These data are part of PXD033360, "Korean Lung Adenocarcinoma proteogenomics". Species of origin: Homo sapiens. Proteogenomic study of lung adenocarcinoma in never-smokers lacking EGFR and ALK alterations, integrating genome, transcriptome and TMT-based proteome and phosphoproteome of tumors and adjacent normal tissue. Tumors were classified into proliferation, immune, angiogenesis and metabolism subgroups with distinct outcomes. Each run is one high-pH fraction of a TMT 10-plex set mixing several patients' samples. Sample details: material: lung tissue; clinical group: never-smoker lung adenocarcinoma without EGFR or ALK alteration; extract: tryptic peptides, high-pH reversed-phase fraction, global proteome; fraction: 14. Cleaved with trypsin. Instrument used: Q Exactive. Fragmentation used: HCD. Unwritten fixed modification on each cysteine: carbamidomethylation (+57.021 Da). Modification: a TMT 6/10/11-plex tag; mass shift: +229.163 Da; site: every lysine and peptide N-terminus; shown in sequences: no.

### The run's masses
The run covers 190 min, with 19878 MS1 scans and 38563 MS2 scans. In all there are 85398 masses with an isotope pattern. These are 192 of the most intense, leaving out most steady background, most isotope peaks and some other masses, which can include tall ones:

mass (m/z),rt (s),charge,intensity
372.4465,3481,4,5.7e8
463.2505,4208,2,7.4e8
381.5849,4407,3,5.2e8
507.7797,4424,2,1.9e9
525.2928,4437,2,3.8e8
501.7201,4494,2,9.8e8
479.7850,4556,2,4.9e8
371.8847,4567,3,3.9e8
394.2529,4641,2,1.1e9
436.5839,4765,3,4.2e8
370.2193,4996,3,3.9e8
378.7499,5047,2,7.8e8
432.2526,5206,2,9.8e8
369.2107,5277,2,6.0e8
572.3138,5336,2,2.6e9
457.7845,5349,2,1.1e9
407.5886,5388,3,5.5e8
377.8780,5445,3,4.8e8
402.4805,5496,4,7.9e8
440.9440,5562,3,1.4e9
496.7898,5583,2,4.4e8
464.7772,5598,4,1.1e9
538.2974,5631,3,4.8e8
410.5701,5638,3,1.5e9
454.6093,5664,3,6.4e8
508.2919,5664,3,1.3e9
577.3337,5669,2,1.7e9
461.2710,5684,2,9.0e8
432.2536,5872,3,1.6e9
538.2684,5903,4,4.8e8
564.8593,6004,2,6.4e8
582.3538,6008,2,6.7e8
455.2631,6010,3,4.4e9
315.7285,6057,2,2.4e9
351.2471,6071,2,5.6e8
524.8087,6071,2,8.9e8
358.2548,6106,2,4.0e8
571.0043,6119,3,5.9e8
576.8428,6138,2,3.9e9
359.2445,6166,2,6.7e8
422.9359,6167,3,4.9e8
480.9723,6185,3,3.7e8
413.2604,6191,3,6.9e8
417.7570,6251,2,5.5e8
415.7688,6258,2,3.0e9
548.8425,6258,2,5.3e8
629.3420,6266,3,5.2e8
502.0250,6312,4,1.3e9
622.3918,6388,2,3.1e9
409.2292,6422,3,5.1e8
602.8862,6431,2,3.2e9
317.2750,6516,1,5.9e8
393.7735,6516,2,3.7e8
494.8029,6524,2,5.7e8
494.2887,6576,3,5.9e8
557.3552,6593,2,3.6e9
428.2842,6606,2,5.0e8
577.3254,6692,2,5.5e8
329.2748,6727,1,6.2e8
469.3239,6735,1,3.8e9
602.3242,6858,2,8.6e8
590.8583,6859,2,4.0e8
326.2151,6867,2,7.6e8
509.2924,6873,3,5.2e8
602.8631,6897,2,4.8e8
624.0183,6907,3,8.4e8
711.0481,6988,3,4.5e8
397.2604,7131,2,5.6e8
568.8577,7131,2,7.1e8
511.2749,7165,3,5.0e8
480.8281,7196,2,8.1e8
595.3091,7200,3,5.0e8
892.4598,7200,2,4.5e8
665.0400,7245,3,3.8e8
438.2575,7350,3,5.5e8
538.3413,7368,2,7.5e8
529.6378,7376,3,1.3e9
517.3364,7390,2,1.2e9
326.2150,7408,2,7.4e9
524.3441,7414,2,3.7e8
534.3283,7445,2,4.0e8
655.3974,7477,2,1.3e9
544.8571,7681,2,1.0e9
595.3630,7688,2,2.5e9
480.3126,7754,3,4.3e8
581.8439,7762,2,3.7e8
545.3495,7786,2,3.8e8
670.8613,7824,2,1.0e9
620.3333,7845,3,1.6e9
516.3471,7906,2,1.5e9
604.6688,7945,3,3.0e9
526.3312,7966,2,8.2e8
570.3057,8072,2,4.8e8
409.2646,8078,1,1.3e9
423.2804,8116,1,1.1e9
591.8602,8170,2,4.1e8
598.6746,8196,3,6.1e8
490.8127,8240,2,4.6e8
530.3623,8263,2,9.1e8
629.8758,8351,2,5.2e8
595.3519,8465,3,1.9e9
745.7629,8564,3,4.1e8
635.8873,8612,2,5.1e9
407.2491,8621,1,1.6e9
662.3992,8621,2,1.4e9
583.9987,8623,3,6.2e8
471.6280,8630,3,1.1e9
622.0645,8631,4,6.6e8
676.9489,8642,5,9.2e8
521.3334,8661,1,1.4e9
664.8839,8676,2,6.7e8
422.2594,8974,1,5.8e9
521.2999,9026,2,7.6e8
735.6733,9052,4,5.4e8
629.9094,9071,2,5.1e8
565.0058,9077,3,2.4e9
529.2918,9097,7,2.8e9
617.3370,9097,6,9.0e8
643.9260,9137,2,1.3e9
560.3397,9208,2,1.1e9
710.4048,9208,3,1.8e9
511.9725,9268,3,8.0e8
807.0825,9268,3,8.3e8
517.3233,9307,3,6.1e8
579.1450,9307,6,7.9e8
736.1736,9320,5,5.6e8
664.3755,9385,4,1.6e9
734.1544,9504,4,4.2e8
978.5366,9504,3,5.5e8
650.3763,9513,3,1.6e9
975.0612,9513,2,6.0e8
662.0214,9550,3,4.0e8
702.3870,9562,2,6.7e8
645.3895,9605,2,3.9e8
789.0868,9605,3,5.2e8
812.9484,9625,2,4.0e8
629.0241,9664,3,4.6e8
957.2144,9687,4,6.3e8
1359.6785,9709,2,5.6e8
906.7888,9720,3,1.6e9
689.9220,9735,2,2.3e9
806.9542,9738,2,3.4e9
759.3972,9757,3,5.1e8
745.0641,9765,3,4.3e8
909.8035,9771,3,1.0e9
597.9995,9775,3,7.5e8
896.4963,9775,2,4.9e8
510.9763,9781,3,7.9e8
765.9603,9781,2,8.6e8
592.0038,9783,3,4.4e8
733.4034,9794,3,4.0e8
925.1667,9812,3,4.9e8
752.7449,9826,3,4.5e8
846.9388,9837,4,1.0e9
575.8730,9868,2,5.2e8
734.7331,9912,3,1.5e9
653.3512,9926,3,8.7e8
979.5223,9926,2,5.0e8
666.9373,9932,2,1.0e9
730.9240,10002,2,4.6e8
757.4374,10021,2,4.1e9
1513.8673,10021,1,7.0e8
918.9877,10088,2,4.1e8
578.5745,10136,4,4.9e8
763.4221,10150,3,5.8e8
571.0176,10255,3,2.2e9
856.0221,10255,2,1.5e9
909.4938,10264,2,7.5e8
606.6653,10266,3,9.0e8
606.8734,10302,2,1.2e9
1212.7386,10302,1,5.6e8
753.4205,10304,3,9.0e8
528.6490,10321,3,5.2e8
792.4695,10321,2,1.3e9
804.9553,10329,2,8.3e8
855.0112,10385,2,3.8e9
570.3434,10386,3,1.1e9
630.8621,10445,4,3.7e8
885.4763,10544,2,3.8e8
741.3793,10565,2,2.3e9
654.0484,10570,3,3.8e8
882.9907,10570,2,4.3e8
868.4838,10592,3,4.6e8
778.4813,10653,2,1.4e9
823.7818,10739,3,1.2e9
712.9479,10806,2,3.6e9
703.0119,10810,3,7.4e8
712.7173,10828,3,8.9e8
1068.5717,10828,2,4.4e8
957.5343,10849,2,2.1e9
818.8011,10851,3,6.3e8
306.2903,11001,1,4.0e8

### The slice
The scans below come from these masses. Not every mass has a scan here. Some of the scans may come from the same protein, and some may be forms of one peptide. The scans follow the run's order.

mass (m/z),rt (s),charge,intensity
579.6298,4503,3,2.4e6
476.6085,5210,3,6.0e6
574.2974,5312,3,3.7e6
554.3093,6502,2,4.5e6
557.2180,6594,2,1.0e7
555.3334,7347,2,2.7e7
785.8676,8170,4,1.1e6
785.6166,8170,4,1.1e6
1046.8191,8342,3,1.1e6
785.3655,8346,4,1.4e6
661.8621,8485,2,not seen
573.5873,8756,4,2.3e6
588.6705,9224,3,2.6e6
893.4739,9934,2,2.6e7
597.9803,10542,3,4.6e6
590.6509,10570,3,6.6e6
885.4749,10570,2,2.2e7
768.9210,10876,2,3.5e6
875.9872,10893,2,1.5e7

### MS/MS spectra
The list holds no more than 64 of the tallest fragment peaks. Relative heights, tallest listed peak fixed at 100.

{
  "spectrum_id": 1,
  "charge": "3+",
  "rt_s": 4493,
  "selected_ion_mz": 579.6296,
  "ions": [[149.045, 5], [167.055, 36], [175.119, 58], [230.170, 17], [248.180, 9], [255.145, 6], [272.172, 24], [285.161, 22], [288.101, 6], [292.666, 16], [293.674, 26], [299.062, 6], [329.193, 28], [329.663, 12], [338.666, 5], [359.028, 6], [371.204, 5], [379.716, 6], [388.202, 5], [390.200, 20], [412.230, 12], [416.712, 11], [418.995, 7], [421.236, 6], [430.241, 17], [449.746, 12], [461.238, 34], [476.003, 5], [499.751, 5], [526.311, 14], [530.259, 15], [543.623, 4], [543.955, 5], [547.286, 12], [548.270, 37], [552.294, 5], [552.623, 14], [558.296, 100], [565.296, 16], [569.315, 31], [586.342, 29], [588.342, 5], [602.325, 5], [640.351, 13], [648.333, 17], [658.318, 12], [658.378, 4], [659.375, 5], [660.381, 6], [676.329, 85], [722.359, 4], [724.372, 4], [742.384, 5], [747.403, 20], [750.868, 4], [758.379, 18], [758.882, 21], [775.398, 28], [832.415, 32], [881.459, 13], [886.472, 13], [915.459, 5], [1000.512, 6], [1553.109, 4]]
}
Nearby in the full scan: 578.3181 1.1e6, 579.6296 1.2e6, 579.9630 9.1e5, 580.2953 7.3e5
Interpreted peaks: 175.119 is y1, 586.342 is y5, 293.674 is y5(2+), 329.193 is y6(2+), 379.716 is y7(2+), 390.200 is b1, 461.238 is b2, 548.270 is b3, 676.329 is b4, 775.398 is b5, 832.415 is b6, 569.315 is y5-NH3, 285.161 is y5-NH3(2+), 640.351 is y6-NH3, 371.204 is y7-NH3(2+), 530.259 is b3-H2O, 658.318 is b4-H2O, 915.459 is b7-CH4SO, 648.333 is a4, 747.403 is a5, 558.296 is parent-CH4SO(3+), 412.230 is PGTR internal, 230.170 is intact tag
First choice: CASQVGM[+15.9949]TAPGTRR
Match confidence: 0.99
Alternatives: nothing close

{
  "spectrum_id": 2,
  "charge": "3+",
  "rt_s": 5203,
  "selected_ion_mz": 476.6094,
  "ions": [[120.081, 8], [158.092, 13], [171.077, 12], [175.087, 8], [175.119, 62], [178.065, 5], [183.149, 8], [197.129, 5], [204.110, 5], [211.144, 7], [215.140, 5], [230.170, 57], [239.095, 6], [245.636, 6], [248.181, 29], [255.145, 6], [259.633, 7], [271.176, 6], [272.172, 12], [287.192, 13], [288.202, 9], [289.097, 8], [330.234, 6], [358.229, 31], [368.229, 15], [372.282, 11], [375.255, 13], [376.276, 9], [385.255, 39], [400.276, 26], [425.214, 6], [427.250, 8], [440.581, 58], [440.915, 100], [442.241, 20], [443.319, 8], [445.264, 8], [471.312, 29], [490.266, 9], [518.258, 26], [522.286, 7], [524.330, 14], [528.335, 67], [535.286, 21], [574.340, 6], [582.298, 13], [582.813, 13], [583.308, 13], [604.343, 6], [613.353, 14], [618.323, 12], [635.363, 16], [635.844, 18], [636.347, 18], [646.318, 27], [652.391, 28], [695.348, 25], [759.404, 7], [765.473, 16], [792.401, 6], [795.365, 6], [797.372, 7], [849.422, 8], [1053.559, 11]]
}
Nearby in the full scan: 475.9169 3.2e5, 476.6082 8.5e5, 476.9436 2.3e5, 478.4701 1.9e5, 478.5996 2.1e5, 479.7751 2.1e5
Interpreted peaks: 175.119 is y1, 288.202 is y2, 385.255 is y3, 358.229 is b1, 518.258 is b2, 646.318 is b3, 759.404 is b4, 522.286 is b6(2+), 158.092 is y1-NH3, 271.176 is y2-NH3, 368.229 is y3-NH3, 524.330 is y4-NH3, 652.391 is y5-NH3, 765.473 is y6-NH3, 1053.559 is y8-NH3, 330.234 is a1, 490.266 is a2, 618.323 is a3, 230.170 is intact tag
First choice: QCQLQRPLR
Match confidence: 0.99
Alternatives: nothing close

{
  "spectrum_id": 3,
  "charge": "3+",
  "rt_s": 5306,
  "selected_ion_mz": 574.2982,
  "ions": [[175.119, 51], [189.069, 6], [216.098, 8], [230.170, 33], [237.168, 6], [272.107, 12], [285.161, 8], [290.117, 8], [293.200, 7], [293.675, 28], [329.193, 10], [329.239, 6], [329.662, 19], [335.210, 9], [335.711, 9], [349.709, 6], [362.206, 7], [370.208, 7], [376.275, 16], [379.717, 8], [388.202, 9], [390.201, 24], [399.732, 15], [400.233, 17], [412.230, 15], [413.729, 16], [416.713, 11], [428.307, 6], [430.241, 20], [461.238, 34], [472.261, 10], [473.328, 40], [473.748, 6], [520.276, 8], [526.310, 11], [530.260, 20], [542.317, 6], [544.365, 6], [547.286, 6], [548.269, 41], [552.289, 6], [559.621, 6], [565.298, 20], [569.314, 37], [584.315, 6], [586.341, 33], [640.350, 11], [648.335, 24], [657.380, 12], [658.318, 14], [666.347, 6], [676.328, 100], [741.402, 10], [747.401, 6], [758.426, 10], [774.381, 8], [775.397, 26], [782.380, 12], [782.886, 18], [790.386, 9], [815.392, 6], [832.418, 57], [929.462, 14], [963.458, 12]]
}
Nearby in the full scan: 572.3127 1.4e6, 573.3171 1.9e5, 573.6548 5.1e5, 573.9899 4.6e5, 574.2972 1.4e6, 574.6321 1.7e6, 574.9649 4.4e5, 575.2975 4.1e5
Against scan 1, this peptide measures about 15.99 Da lighter. Shared peaks include that scan's b4, b5, b6, y1, y5, y5(2+), y6(2+) and y7(2+).
Interpreted peaks: 175.119 is y1, 586.341 is y5, 293.675 is y5(2+), 657.380 is y6, 329.193 is y6(2+), 758.426 is y7, 379.717 is y7(2+), 473.748 is y9(2+), 666.347 is y13(2+), 390.201 is b1, 461.238 is b2, 548.269 is b3, 676.328 is b4, 775.397 is b5, 832.418 is b6, 963.458 is b7, 472.261 is y4-NH3, 569.314 is y5-NH3, 285.161 is y5-NH3(2+), 640.350 is y6-NH3, 741.402 is y7-NH3, 929.462 is y9-NH3, 530.260 is b3-H2O, 658.318 is b4-H2O, 815.392 is b6-NH3, 362.206 is a1, 520.276 is a3, 648.335 is a4, 747.401 is a5, 189.069 is GM internal, 216.098 is SQ internal, 272.107 is GMT-H2O internal, 290.117 is GMT internal, 412.230 is PGTR internal, 230.170 is intact tag
First choice: CASQVGMTAPGTRR
Match confidence: 0.99
Alternatives: nothing close

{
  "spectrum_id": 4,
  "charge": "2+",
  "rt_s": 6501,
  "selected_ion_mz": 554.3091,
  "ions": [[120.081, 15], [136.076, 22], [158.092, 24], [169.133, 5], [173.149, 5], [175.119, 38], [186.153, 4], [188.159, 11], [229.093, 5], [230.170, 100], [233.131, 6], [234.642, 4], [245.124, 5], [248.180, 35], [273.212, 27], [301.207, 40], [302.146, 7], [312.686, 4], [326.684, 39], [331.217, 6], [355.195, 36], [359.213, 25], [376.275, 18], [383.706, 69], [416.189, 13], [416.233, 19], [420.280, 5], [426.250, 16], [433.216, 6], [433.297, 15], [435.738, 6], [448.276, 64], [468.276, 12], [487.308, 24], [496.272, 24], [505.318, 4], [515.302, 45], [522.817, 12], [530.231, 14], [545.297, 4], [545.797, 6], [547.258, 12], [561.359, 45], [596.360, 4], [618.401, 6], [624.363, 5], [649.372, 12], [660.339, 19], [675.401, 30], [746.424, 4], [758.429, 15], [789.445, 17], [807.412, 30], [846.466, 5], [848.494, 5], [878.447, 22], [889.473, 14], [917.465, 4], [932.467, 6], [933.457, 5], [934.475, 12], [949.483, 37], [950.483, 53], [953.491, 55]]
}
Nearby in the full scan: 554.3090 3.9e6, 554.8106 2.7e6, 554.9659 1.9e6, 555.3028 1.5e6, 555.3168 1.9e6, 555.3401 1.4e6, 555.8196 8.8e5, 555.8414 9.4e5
Interpreted peaks: 175.119 is y1, 433.216 is y4, 547.258 is y5, 660.339 is y6, 807.412 is y7, 301.207 is b1, 448.276 is b2, 561.359 is b3, 675.401 is b4, 789.445 is b5, 846.466 is b6, 158.092 is y1-NH3, 245.124 is y2-NH3, 302.146 is y3-NH3, 416.189 is y4-NH3, 530.231 is y5-NH3, 273.212 is a1, 420.280 is a2, 545.797 is parent-NH3(2+), 120.081 is immonium F, 230.170 is intact tag
First choice: AFLNNGSR
Match confidence: 0.99
Alternatives: nothing close

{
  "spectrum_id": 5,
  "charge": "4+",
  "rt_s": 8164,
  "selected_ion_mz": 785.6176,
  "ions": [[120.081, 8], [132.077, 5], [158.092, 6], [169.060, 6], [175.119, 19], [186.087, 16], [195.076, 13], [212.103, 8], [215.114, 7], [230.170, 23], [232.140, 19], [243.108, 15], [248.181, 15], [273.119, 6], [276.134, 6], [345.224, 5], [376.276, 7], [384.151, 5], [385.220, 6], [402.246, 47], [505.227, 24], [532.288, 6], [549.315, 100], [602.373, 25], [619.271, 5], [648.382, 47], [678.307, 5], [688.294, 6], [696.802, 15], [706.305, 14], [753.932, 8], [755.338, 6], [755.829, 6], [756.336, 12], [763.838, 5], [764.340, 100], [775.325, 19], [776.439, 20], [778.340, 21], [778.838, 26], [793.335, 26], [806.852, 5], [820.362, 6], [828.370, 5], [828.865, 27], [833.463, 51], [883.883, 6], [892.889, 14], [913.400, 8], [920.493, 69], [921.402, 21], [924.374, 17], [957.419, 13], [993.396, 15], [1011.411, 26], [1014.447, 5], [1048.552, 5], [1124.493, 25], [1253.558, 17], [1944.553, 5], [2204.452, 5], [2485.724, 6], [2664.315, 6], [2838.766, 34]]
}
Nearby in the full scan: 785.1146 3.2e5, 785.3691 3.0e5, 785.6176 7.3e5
Interpreted peaks: 175.119 is y1, 232.140 is y2, 345.224 is y3, 402.246 is y4, 549.315 is y5, 648.382 is y6, 776.439 is y7, 833.463 is y8, 920.493 is y9, 1048.552 is y10, 505.227 is b2, 619.271 is b3, 706.305 is b4, 793.335 is b5, 924.374 is b6, 1011.411 is b7, 1124.493 is b8, 158.092 is y1-NH3, 215.114 is y2-NH3, 385.220 is y4-NH3, 532.288 is y5-NH3, 688.294 is b4-H2O, 775.325 is b5-H2O, 993.396 is b7-H2O, 678.307 is a4, 186.087 is QG internal, 243.108 is NQ internal, 273.119 is QSG internal, 120.081 is immonium F, 230.170 is intact tag
First choice: CDNSSMSLQM[+15.9949]GYTQGANQSGQVFGLGR via the M+1 peak
Match confidence: 0.85
Alternatives: none of these, 0.15

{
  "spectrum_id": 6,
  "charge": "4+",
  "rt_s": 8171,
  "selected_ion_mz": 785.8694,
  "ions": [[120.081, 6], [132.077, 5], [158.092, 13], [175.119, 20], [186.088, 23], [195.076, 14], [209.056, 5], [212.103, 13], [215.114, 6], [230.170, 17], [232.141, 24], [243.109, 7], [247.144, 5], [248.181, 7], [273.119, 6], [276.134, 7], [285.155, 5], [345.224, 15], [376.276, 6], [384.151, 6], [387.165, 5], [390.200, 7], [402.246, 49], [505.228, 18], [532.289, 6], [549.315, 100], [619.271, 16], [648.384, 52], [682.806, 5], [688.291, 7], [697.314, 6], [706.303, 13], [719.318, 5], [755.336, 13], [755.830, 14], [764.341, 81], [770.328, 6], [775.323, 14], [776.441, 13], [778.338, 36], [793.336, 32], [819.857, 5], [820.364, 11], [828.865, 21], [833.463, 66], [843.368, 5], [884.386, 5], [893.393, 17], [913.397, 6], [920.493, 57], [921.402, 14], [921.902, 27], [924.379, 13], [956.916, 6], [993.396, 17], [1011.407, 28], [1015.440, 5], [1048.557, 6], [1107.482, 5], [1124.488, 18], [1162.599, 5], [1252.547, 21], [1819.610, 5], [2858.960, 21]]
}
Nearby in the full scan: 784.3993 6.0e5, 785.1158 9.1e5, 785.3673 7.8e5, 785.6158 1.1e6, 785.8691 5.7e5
Interpreted peaks: 175.119 is y1, 232.141 is y2, 345.224 is y3, 402.246 is y4, 549.315 is y5, 648.384 is y6, 776.441 is y7, 833.463 is y8, 920.493 is y9, 1048.557 is y10, 1162.599 is y11, 390.200 is b1, 505.228 is b2, 619.271 is b3, 706.303 is b4, 793.336 is b5, 924.379 is b6, 1011.407 is b7, 1124.488 is b8, 1252.547 is b9, 158.092 is y1-NH3, 215.114 is y2-NH3, 532.289 is y5-NH3, 688.291 is b4-H2O, 775.323 is b5-H2O, 993.396 is b7-H2O, 186.088 is QG internal, 243.109 is NQ internal, 247.144 is VF internal, 273.119 is QSG internal, 285.155 is GQV internal, 387.165 is NQSG internal, 120.081 is immonium F, 230.170 is intact tag
First choice: CDNSSMSLQM[+15.9949]GYTQGANQSGQVFGLGR via the M+2 peak
Match confidence: 0.90
Alternatives: nothing close

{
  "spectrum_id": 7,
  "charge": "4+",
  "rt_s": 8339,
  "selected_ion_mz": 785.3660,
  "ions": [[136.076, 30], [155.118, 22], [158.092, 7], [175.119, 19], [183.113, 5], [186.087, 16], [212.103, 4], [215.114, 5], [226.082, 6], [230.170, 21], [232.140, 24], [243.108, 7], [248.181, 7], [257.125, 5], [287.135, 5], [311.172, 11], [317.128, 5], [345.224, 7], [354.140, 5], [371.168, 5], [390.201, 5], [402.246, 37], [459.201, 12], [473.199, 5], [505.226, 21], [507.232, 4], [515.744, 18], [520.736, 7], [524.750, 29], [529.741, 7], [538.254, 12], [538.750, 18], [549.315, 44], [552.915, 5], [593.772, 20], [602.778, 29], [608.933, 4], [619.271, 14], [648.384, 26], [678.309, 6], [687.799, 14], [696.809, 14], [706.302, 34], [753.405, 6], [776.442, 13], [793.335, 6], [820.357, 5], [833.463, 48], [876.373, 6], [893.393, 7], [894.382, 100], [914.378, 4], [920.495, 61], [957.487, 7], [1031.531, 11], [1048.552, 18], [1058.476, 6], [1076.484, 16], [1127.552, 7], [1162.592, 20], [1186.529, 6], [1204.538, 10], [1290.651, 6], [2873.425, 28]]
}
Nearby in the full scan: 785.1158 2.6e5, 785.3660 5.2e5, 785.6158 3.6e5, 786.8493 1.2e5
Interpreted peaks: 175.119 is y1, 232.140 is y2, 345.224 is y3, 402.246 is y4, 549.315 is y5, 648.384 is y6, 776.442 is y7, 833.463 is y8, 920.495 is y9, 1048.552 is y10, 1162.592 is y11, 1290.651 is y13, 390.201 is b1, 505.226 is b2, 619.271 is b3, 706.302 is b4, 793.335 is b5, 158.092 is y1-NH3, 215.114 is y2-NH3, 1031.531 is y10-NH3, 876.373 is b6-CH4SO, 1076.484 is b8-CH4SO, 678.309 is a4, 186.087 is QG internal, 243.108 is NQ internal, 257.125 is QGA internal, 287.135 is TQG internal, 317.128 is QMG internal, 371.168 is QGAN internal, 136.076 is immonium Y, 230.170 is intact tag
First choice: CDNSSM[+15.9949]SLQMGYTQGANQSGQVFGLGR
Match confidence: 0.65
Alternatives: CDNSSMSLQM[+15.9949]GYTQGANQSGQVFGLGR, 0.25
Too few site-determining ions to place the modification firmly.

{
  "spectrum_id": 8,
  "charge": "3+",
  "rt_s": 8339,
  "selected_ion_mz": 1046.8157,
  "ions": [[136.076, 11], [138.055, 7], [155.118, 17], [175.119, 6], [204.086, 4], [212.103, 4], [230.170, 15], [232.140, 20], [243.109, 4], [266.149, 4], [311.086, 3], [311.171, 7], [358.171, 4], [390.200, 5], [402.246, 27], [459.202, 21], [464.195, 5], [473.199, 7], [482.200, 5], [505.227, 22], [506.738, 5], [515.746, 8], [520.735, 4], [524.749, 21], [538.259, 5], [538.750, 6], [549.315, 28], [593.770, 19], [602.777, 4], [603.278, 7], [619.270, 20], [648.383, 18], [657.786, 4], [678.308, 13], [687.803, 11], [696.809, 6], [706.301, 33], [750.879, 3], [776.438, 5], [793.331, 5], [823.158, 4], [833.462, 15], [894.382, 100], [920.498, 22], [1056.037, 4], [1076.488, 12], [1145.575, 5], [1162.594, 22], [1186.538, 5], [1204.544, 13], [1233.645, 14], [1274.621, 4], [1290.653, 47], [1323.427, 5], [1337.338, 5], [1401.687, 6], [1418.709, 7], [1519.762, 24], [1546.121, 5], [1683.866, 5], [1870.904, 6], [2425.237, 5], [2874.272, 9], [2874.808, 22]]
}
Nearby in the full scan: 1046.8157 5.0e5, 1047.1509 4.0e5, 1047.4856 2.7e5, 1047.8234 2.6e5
Interpreted peaks: 175.119 is y1, 232.140 is y2, 402.246 is y4, 549.315 is y5, 648.383 is y6, 776.438 is y7, 833.462 is y8, 920.498 is y9, 1162.594 is y11, 1290.653 is y13, 1418.709 is y14, 1519.762 is y15, 390.200 is b1, 505.227 is b2, 619.270 is b3, 706.301 is b4, 793.331 is b5, 1145.575 is y11-NH3, 1401.687 is y14-NH3, 1076.488 is b8-CH4SO, 1204.544 is b9-CH4SO, 678.308 is a4, 243.109 is NQ internal, 358.171 is TQGA internal, 136.076 is immonium Y, 230.170 is intact tag
First choice: CDNSSM[+15.9949]SLQMGYTQGANQSGQVFGLGR
Match confidence: 0.85
Alternatives: CDNSSMSLQM[+15.9949]GYTQGANQSGQVFGLGR, 0.10
Too few site-determining ions to place the modification firmly.

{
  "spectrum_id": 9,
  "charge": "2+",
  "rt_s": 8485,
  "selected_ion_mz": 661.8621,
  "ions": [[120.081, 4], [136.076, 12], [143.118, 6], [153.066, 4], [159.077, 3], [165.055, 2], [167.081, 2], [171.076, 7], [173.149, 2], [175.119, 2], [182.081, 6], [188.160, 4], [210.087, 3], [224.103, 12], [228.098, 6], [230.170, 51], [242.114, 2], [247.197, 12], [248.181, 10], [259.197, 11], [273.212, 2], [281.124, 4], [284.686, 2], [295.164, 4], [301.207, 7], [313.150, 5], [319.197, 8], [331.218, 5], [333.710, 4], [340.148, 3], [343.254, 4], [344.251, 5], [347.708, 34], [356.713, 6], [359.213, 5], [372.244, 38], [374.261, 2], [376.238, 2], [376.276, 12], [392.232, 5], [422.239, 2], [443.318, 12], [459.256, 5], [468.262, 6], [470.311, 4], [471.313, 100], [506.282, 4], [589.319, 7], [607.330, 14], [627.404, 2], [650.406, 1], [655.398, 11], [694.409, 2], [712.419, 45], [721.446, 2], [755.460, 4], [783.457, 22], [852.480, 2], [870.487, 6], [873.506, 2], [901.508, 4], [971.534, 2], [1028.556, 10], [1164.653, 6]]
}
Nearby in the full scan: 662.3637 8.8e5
Interpreted peaks: 182.081 is y1, 295.164 is y2, 301.207 is b1, 372.244 is b2, 471.313 is b3, 655.398 is b5, 712.419 is b6, 783.457 is b7, 870.487 is b8, 971.534 is b9, 1028.556 is b10, 694.409 is b6-H2O, 852.480 is b8-H2O, 273.212 is a1, 344.251 is a2, 443.318 is a3, 627.404 is a5, 755.460 is a7, 159.077 is AS internal, 224.103 is PSG-H2O internal, 242.114 is PSG internal, 313.150 is PSGA internal, 136.076 is immonium Y, 230.170 is intact tag
First choice: AAVPSGASTGIY
Match confidence: 0.99
Alternatives: nothing close

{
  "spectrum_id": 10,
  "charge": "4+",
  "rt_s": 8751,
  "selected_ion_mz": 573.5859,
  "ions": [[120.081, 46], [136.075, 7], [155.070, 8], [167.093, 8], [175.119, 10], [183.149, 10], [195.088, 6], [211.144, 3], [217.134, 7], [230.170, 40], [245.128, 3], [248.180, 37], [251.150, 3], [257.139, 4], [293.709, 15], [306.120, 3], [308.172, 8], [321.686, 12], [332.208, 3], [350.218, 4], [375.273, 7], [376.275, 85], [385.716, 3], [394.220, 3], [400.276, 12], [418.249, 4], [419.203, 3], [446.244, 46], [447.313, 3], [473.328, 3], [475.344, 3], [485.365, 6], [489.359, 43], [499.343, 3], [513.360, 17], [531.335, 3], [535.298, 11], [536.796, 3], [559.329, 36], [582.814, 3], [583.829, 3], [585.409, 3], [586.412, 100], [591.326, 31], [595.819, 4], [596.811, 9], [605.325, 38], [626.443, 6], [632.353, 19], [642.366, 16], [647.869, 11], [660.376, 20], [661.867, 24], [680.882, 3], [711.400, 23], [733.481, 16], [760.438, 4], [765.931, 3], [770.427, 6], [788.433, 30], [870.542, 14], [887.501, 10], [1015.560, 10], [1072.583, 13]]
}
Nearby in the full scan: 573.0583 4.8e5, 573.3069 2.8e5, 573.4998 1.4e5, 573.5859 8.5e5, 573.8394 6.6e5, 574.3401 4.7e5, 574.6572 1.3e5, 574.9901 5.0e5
Interpreted peaks: 376.275 is y1, 489.359 is y2, 586.412 is y3, 293.709 is y3(2+), 733.481 is y4, 870.542 is y5, 446.244 is b2, 559.329 is b3, 660.376 is b4, 788.433 is b5, 887.501 is b6, 1015.560 is b7, 1072.583 is b8, 605.325 is b9(2+), 661.867 is b10(2+), 711.400 is b11(2+), 642.366 is b4-H2O, 770.427 is b5-H2O, 596.811 is b9-NH3(2+), 418.249 is a2, 531.335 is a3, 760.438 is a5, 167.093 is GH-CO internal, 183.149 is PL-CO internal, 195.088 is GH internal, 211.144 is PL internal, 217.134 is FP-CO internal, 245.128 is FP internal, 251.150 is HL internal, 308.172 is GHL internal, 350.218 is HLV internal, 120.081 is immonium F, 230.170 is intact tag
First choice: SELTQVQGHLVHFPLK
Match confidence: 0.99
Alternatives: nothing close

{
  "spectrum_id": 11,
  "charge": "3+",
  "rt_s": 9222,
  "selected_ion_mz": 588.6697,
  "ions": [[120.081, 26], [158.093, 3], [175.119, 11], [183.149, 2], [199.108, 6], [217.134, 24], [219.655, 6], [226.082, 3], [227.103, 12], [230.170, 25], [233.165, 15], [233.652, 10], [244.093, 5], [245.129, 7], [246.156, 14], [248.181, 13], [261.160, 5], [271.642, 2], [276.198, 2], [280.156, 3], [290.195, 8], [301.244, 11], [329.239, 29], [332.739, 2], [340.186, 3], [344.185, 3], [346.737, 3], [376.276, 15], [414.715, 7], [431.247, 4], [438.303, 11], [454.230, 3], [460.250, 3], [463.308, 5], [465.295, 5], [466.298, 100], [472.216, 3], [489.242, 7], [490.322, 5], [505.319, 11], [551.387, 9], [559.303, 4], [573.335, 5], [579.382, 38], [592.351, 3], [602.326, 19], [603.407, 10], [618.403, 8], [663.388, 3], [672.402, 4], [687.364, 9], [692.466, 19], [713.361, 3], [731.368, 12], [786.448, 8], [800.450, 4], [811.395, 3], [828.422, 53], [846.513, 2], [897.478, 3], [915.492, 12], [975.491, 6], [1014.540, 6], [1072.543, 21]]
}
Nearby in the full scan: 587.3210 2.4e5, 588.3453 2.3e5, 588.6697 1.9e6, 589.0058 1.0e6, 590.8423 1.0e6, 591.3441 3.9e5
Interpreted peaks: 175.119 is y1, 246.156 is y2, 489.242 is y4, 602.326 is y5, 731.368 is y6, 828.422 is y7, 414.715 is y7(2+), 975.491 is y8, 1072.543 is y9, 329.239 is b1, 466.298 is b2, 233.652 is b2(2+), 579.382 is b3, 290.195 is b3(2+), 692.466 is b4, 346.737 is b4(2+), 158.093 is y1-NH3, 472.216 is y4-NH3, 713.361 is y6-H2O, 811.395 is y7-NH3, 786.448 is b12-H2O(2+), 301.244 is a1, 438.303 is a2, 551.387 is a3, 199.108 is PE-CO internal, 217.134 is PF-CO internal, 226.082 is NE-H2O internal, 227.103 is PE internal, 244.093 is NE internal, 245.129 is PF internal, 340.186 is PEI internal, 454.230 is PEIN internal, 120.081 is immonium F, 230.170 is intact tag
First choice: VHILPFPEINEAR
Match confidence: 0.99
Alternatives: nothing close

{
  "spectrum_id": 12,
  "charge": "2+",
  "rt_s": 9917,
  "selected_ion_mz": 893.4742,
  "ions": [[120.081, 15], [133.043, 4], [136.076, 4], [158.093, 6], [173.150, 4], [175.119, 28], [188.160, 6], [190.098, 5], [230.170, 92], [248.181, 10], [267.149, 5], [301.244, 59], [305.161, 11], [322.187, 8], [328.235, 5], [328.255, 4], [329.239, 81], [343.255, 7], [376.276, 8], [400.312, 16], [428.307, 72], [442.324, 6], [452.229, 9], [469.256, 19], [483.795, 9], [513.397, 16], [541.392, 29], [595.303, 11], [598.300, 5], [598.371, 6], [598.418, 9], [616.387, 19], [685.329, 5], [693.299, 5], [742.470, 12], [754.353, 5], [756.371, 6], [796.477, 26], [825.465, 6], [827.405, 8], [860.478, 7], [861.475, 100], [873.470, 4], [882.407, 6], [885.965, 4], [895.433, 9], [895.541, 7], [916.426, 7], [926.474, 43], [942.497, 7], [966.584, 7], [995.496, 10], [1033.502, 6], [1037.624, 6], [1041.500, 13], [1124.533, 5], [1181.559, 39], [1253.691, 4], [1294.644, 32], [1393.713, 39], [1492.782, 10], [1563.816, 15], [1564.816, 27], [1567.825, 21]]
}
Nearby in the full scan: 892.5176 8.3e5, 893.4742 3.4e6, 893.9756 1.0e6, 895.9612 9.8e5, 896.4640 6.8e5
Interpreted peaks: 175.119 is y1, 322.187 is y2, 469.256 is y3, 598.300 is y4, 685.329 is y5, 756.371 is y6, 827.405 is y7, 926.474 is y8, 1041.500 is y9, 329.239 is b1, 428.307 is b2, 541.392 is b3, 598.418 is b4, 860.478 is b6, 158.093 is y1-NH3, 305.161 is y2-NH3, 452.229 is y3-NH3, 1124.533 is y10-CH4SO, 1181.559 is y11-CH4SO, 1294.644 is y12-CH4SO, 1393.713 is y13-CH4SO, 796.477 is b6-CH4SO, 895.541 is b7-CH4SO, 966.584 is b8-CH4SO, 1037.624 is b9-CH4SO, 1253.691 is b11-CH4SO, 301.244 is a1, 400.312 is a2, 513.397 is a3, 861.475 is parent-CH4SO(2+), 120.081 is immonium F, 230.170 is intact tag
First choice: VVIGM[+15.9949]DVAASEFFR
Match confidence: 0.99
Alternatives: nothing close

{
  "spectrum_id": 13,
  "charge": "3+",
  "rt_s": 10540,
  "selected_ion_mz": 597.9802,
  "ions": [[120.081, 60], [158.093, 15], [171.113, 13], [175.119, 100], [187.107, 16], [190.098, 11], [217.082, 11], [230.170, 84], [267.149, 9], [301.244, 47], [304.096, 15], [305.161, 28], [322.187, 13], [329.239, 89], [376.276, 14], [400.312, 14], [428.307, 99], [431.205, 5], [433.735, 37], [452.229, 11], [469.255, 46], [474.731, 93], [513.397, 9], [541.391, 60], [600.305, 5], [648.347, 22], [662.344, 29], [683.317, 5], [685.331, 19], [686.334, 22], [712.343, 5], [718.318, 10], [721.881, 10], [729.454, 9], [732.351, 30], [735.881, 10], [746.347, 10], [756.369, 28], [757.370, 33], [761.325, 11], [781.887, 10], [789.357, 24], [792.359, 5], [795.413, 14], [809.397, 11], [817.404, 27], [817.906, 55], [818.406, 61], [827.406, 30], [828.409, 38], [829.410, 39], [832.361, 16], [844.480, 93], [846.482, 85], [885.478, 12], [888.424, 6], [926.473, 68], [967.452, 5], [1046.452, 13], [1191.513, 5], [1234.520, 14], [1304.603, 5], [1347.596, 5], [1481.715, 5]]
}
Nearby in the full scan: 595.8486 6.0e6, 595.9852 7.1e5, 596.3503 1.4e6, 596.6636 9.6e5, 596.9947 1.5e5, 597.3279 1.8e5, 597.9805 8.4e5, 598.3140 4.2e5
Relative to scan 12, the neutral mass is about 5.98 Da heavier. Recurring here: scan 12's b3, y1, y2, y3, y5, y6, y7 and y8.
Interpreted peaks: 175.119 is y1, 322.187 is y2, 469.255 is y3, 685.331 is y5, 756.369 is y6, 827.406 is y7, 926.473 is y8, 732.351 is y13(2+), 329.239 is b1, 428.307 is b2, 541.391 is b3, 729.454 is b5, 158.093 is y1-NH3, 305.161 is y2-NH3, 452.229 is y3-NH3, 809.397 is y7-H2O, 1046.452 is y9-NH3, 1234.520 is y11-NH3, 1347.596 is y12-NH3, 301.244 is a1, 400.312 is a2, 513.397 is a3, 171.113 is IG internal, 217.082 is SE internal, 120.081 is immonium F, 230.170 is intact tag
First choice: VVIGMDVAASEFFR with a sodium ion in place of a proton (+21.982 Da) (unlocalised)
Match confidence: 0.90
Alternatives: nothing close

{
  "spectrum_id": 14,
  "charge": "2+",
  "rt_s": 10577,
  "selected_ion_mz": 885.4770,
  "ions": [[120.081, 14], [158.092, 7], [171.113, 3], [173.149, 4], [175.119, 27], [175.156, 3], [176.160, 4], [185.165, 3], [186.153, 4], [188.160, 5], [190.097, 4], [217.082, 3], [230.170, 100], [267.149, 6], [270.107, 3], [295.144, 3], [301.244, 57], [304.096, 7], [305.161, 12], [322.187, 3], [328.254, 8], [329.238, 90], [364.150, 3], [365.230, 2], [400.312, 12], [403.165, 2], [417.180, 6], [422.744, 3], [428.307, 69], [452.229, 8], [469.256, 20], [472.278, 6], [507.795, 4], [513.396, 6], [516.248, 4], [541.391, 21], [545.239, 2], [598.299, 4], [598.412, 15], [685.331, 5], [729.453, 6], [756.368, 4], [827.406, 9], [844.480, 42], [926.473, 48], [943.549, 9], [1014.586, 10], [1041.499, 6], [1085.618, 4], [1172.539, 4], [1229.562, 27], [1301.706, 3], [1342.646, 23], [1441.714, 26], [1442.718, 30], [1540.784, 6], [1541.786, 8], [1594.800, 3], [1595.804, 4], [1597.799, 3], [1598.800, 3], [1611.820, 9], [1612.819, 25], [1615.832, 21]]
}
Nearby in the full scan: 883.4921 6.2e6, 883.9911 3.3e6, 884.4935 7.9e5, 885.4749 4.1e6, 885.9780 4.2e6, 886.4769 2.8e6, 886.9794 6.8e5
Relative to scan 12, the neutral mass is about 15.99 Da lighter. The peaks in common include that scan's y2, y3, y4, y5, y6, y7, y8 and y9. Shifted by that mass: that scan's b6 to 844.480.
Interpreted peaks: 175.119 is y1, 322.187 is y2, 469.256 is y3, 598.299 is y4, 685.331 is y5, 756.368 is y6, 827.406 is y7, 926.473 is y8, 1041.499 is y9, 1172.539 is y10, 1229.562 is y11, 1342.646 is y12, 1441.714 is y13, 329.238 is b1, 428.307 is b2, 541.391 is b3, 598.412 is b4, 729.453 is b5, 844.480 is b6, 943.549 is b7, 1014.586 is b8, 1085.618 is b9, 1301.706 is b11, 158.092 is y1-NH3, 305.161 is y2-NH3, 452.229 is y3-NH3, 301.244 is a1, 400.312 is a2, 513.396 is a3, 171.113 is IG internal, 217.082 is SE internal, 267.149 is FF-CO internal, 295.144 is FF internal, 304.096 is GMD internal, 364.150 is SEF internal, 403.165 is GMDV internal, 417.180 is IGMD internal, 120.081 is immonium F, 230.170 is intact tag, 1442.718 is y13 M+1
First choice: VVIGMDVAASEFFR
Match confidence: 0.99
Alternatives: nothing close

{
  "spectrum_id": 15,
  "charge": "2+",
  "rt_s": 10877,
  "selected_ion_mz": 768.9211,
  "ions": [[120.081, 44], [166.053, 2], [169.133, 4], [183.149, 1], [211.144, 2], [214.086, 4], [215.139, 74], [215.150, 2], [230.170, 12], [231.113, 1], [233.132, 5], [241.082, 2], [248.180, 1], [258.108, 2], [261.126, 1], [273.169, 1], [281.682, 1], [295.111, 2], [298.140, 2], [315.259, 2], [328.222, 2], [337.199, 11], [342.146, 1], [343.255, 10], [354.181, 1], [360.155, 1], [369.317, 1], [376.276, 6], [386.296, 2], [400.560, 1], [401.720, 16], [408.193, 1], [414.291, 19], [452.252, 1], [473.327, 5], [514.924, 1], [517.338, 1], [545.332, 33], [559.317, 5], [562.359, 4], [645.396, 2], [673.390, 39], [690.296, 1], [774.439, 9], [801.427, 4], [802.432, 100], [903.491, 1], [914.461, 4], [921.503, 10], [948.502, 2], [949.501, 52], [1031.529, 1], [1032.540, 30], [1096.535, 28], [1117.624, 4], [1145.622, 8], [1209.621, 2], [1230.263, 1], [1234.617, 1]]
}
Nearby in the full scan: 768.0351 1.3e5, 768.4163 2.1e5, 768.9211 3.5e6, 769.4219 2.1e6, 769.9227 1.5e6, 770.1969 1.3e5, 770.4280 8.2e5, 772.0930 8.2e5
Interpreted peaks: 215.139 is y2, 328.222 is y3, 343.255 is b1, 414.291 is b2, 545.332 is b3, 673.390 is b4, 802.432 is b5, 949.501 is b6, 1096.535 is b7, 1209.621 is b8, 1032.540 is b7-CH4SO, 1145.622 is b8-CH4SO, 315.259 is a1, 386.296 is a2, 517.338 is a3, 645.396 is a4, 774.439 is a5, 921.503 is a6, 183.149 is LP-CO internal, 211.144 is LP internal, 233.132 is M[+15.9949]I-CO internal, 258.108 is QE internal, 261.126 is M[+15.9949]I internal, 295.111 is FM[+15.9949] internal, 408.193 is FM[+15.9949]I internal, 120.081 is immonium F, 230.170 is intact tag
First choice: LAMQEFM[+15.9949]ILPV
Match confidence: 0.99
Alternatives: nothing close

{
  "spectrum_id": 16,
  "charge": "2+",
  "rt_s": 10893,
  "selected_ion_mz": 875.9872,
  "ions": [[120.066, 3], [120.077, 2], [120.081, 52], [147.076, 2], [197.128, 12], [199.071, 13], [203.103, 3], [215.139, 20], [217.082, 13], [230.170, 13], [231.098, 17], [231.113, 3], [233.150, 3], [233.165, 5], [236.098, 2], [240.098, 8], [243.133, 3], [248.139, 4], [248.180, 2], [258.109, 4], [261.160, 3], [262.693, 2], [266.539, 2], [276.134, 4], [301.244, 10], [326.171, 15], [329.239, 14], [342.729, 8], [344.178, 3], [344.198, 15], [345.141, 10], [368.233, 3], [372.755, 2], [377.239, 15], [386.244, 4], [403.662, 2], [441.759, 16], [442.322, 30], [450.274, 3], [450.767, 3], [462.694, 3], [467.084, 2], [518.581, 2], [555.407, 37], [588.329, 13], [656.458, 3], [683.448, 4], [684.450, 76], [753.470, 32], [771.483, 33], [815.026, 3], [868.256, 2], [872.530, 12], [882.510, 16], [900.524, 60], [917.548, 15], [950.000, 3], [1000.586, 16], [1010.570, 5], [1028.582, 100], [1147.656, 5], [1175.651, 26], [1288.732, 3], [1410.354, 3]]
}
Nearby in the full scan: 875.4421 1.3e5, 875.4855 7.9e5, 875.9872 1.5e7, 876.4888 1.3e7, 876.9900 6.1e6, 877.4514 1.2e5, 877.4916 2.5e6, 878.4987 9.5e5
Interpreted peaks: 120.066 is y1, 233.150 is y2, 329.239 is b1, 442.322 is b2, 555.407 is b3, 684.450 is b4, 771.483 is b5, 900.524 is b6, 1028.582 is b7, 1175.651 is b8, 1288.732 is b9, 215.139 is y2-H2O, 344.178 is y3-H2O, 753.470 is b5-H2O, 882.510 is b6-H2O, 1010.570 is b7-H2O, 301.244 is a1, 656.458 is a4, 872.530 is a6, 1000.586 is a7, 1147.656 is a8, 199.071 is ES-H2O internal, 203.103 is TE-CO internal, 217.082 is ES internal, 231.098 is TE internal, 233.165 is FL-CO internal, 240.098 is EQ-H2O internal, 243.133 is LE internal, 248.139 is QF-CO internal, 258.109 is EQ internal, 261.160 is FL internal, 276.134 is QF internal, 345.141 is SEQ internal, 120.081 is immonium F, 230.170 is intact tag
First choice: VLLESEQFLTELT
Match confidence: 0.99
Alternatives: nothing close

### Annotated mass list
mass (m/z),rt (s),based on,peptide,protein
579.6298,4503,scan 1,CASQVGM[+15.9949]TAPGTRR,CNN2
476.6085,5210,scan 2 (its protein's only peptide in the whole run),QCQLQRPLR,CD248 (rests on one peptide)
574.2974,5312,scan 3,CASQVGMTAPGTRR,CNN2
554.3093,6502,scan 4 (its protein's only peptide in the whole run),AFLNNGSR,PPP4R3A (rests on one peptide)
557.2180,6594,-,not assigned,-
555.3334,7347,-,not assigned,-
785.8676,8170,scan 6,CDNSSMSLQM[+15.9949]GYTQGANQSGQVFGLGR via the M+2 peak,CNN2
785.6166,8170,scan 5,CDNSSMSLQM[+15.9949]GYTQGANQSGQVFGLGR via the M+1 peak,CNN2
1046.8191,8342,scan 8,CDNSSM[+15.9949]SLQMGYTQGANQSGQVFGLGR (site uncertain),CNN2
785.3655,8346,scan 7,CDNSSM[+15.9949]SLQMGYTQGANQSGQVFGLGR (site uncertain),CNN2
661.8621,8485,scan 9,AAVPSGASTGIY,ENO1 (or a close relative)
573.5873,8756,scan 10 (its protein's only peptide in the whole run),SELTQVQGHLVHFPLK,PLD2 (rests on one peptide)
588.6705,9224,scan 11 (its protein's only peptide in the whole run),VHILPFPEINEAR,SBF2 (rests on one peptide)
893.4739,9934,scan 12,VVIGM[+15.9949]DVAASEFFR,ENO1
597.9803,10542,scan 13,VVIGMDVAASEFFR with a sodium ion in place of a proton (+21.982 Da) (unlocalised),ENO1
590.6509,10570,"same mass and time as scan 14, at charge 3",VVIGMDVAASEFFR,ENO1
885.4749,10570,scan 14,VVIGMDVAASEFFR,ENO1
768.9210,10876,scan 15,LAMQEFM[+15.9949]ILPV,ENO1 (or a close relative)
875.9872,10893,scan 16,VLLESEQFLTELT,SRP14

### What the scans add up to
- Scans 1, 3, 5, 6, 7 and 8: 2 peptides of Calponin-2 (CNN2, Q99439). These scans cover residues 215-228 and 240-266 of its 309 residues.
- Scans 9, 12, 13, 14 and 15: 3 peptides of Alpha-enolase (ENO1, P06733). These scans cover residues 33-44, 163-173 and 240-253 of its 434 residues. 2 of the peptides could also come from a close relative.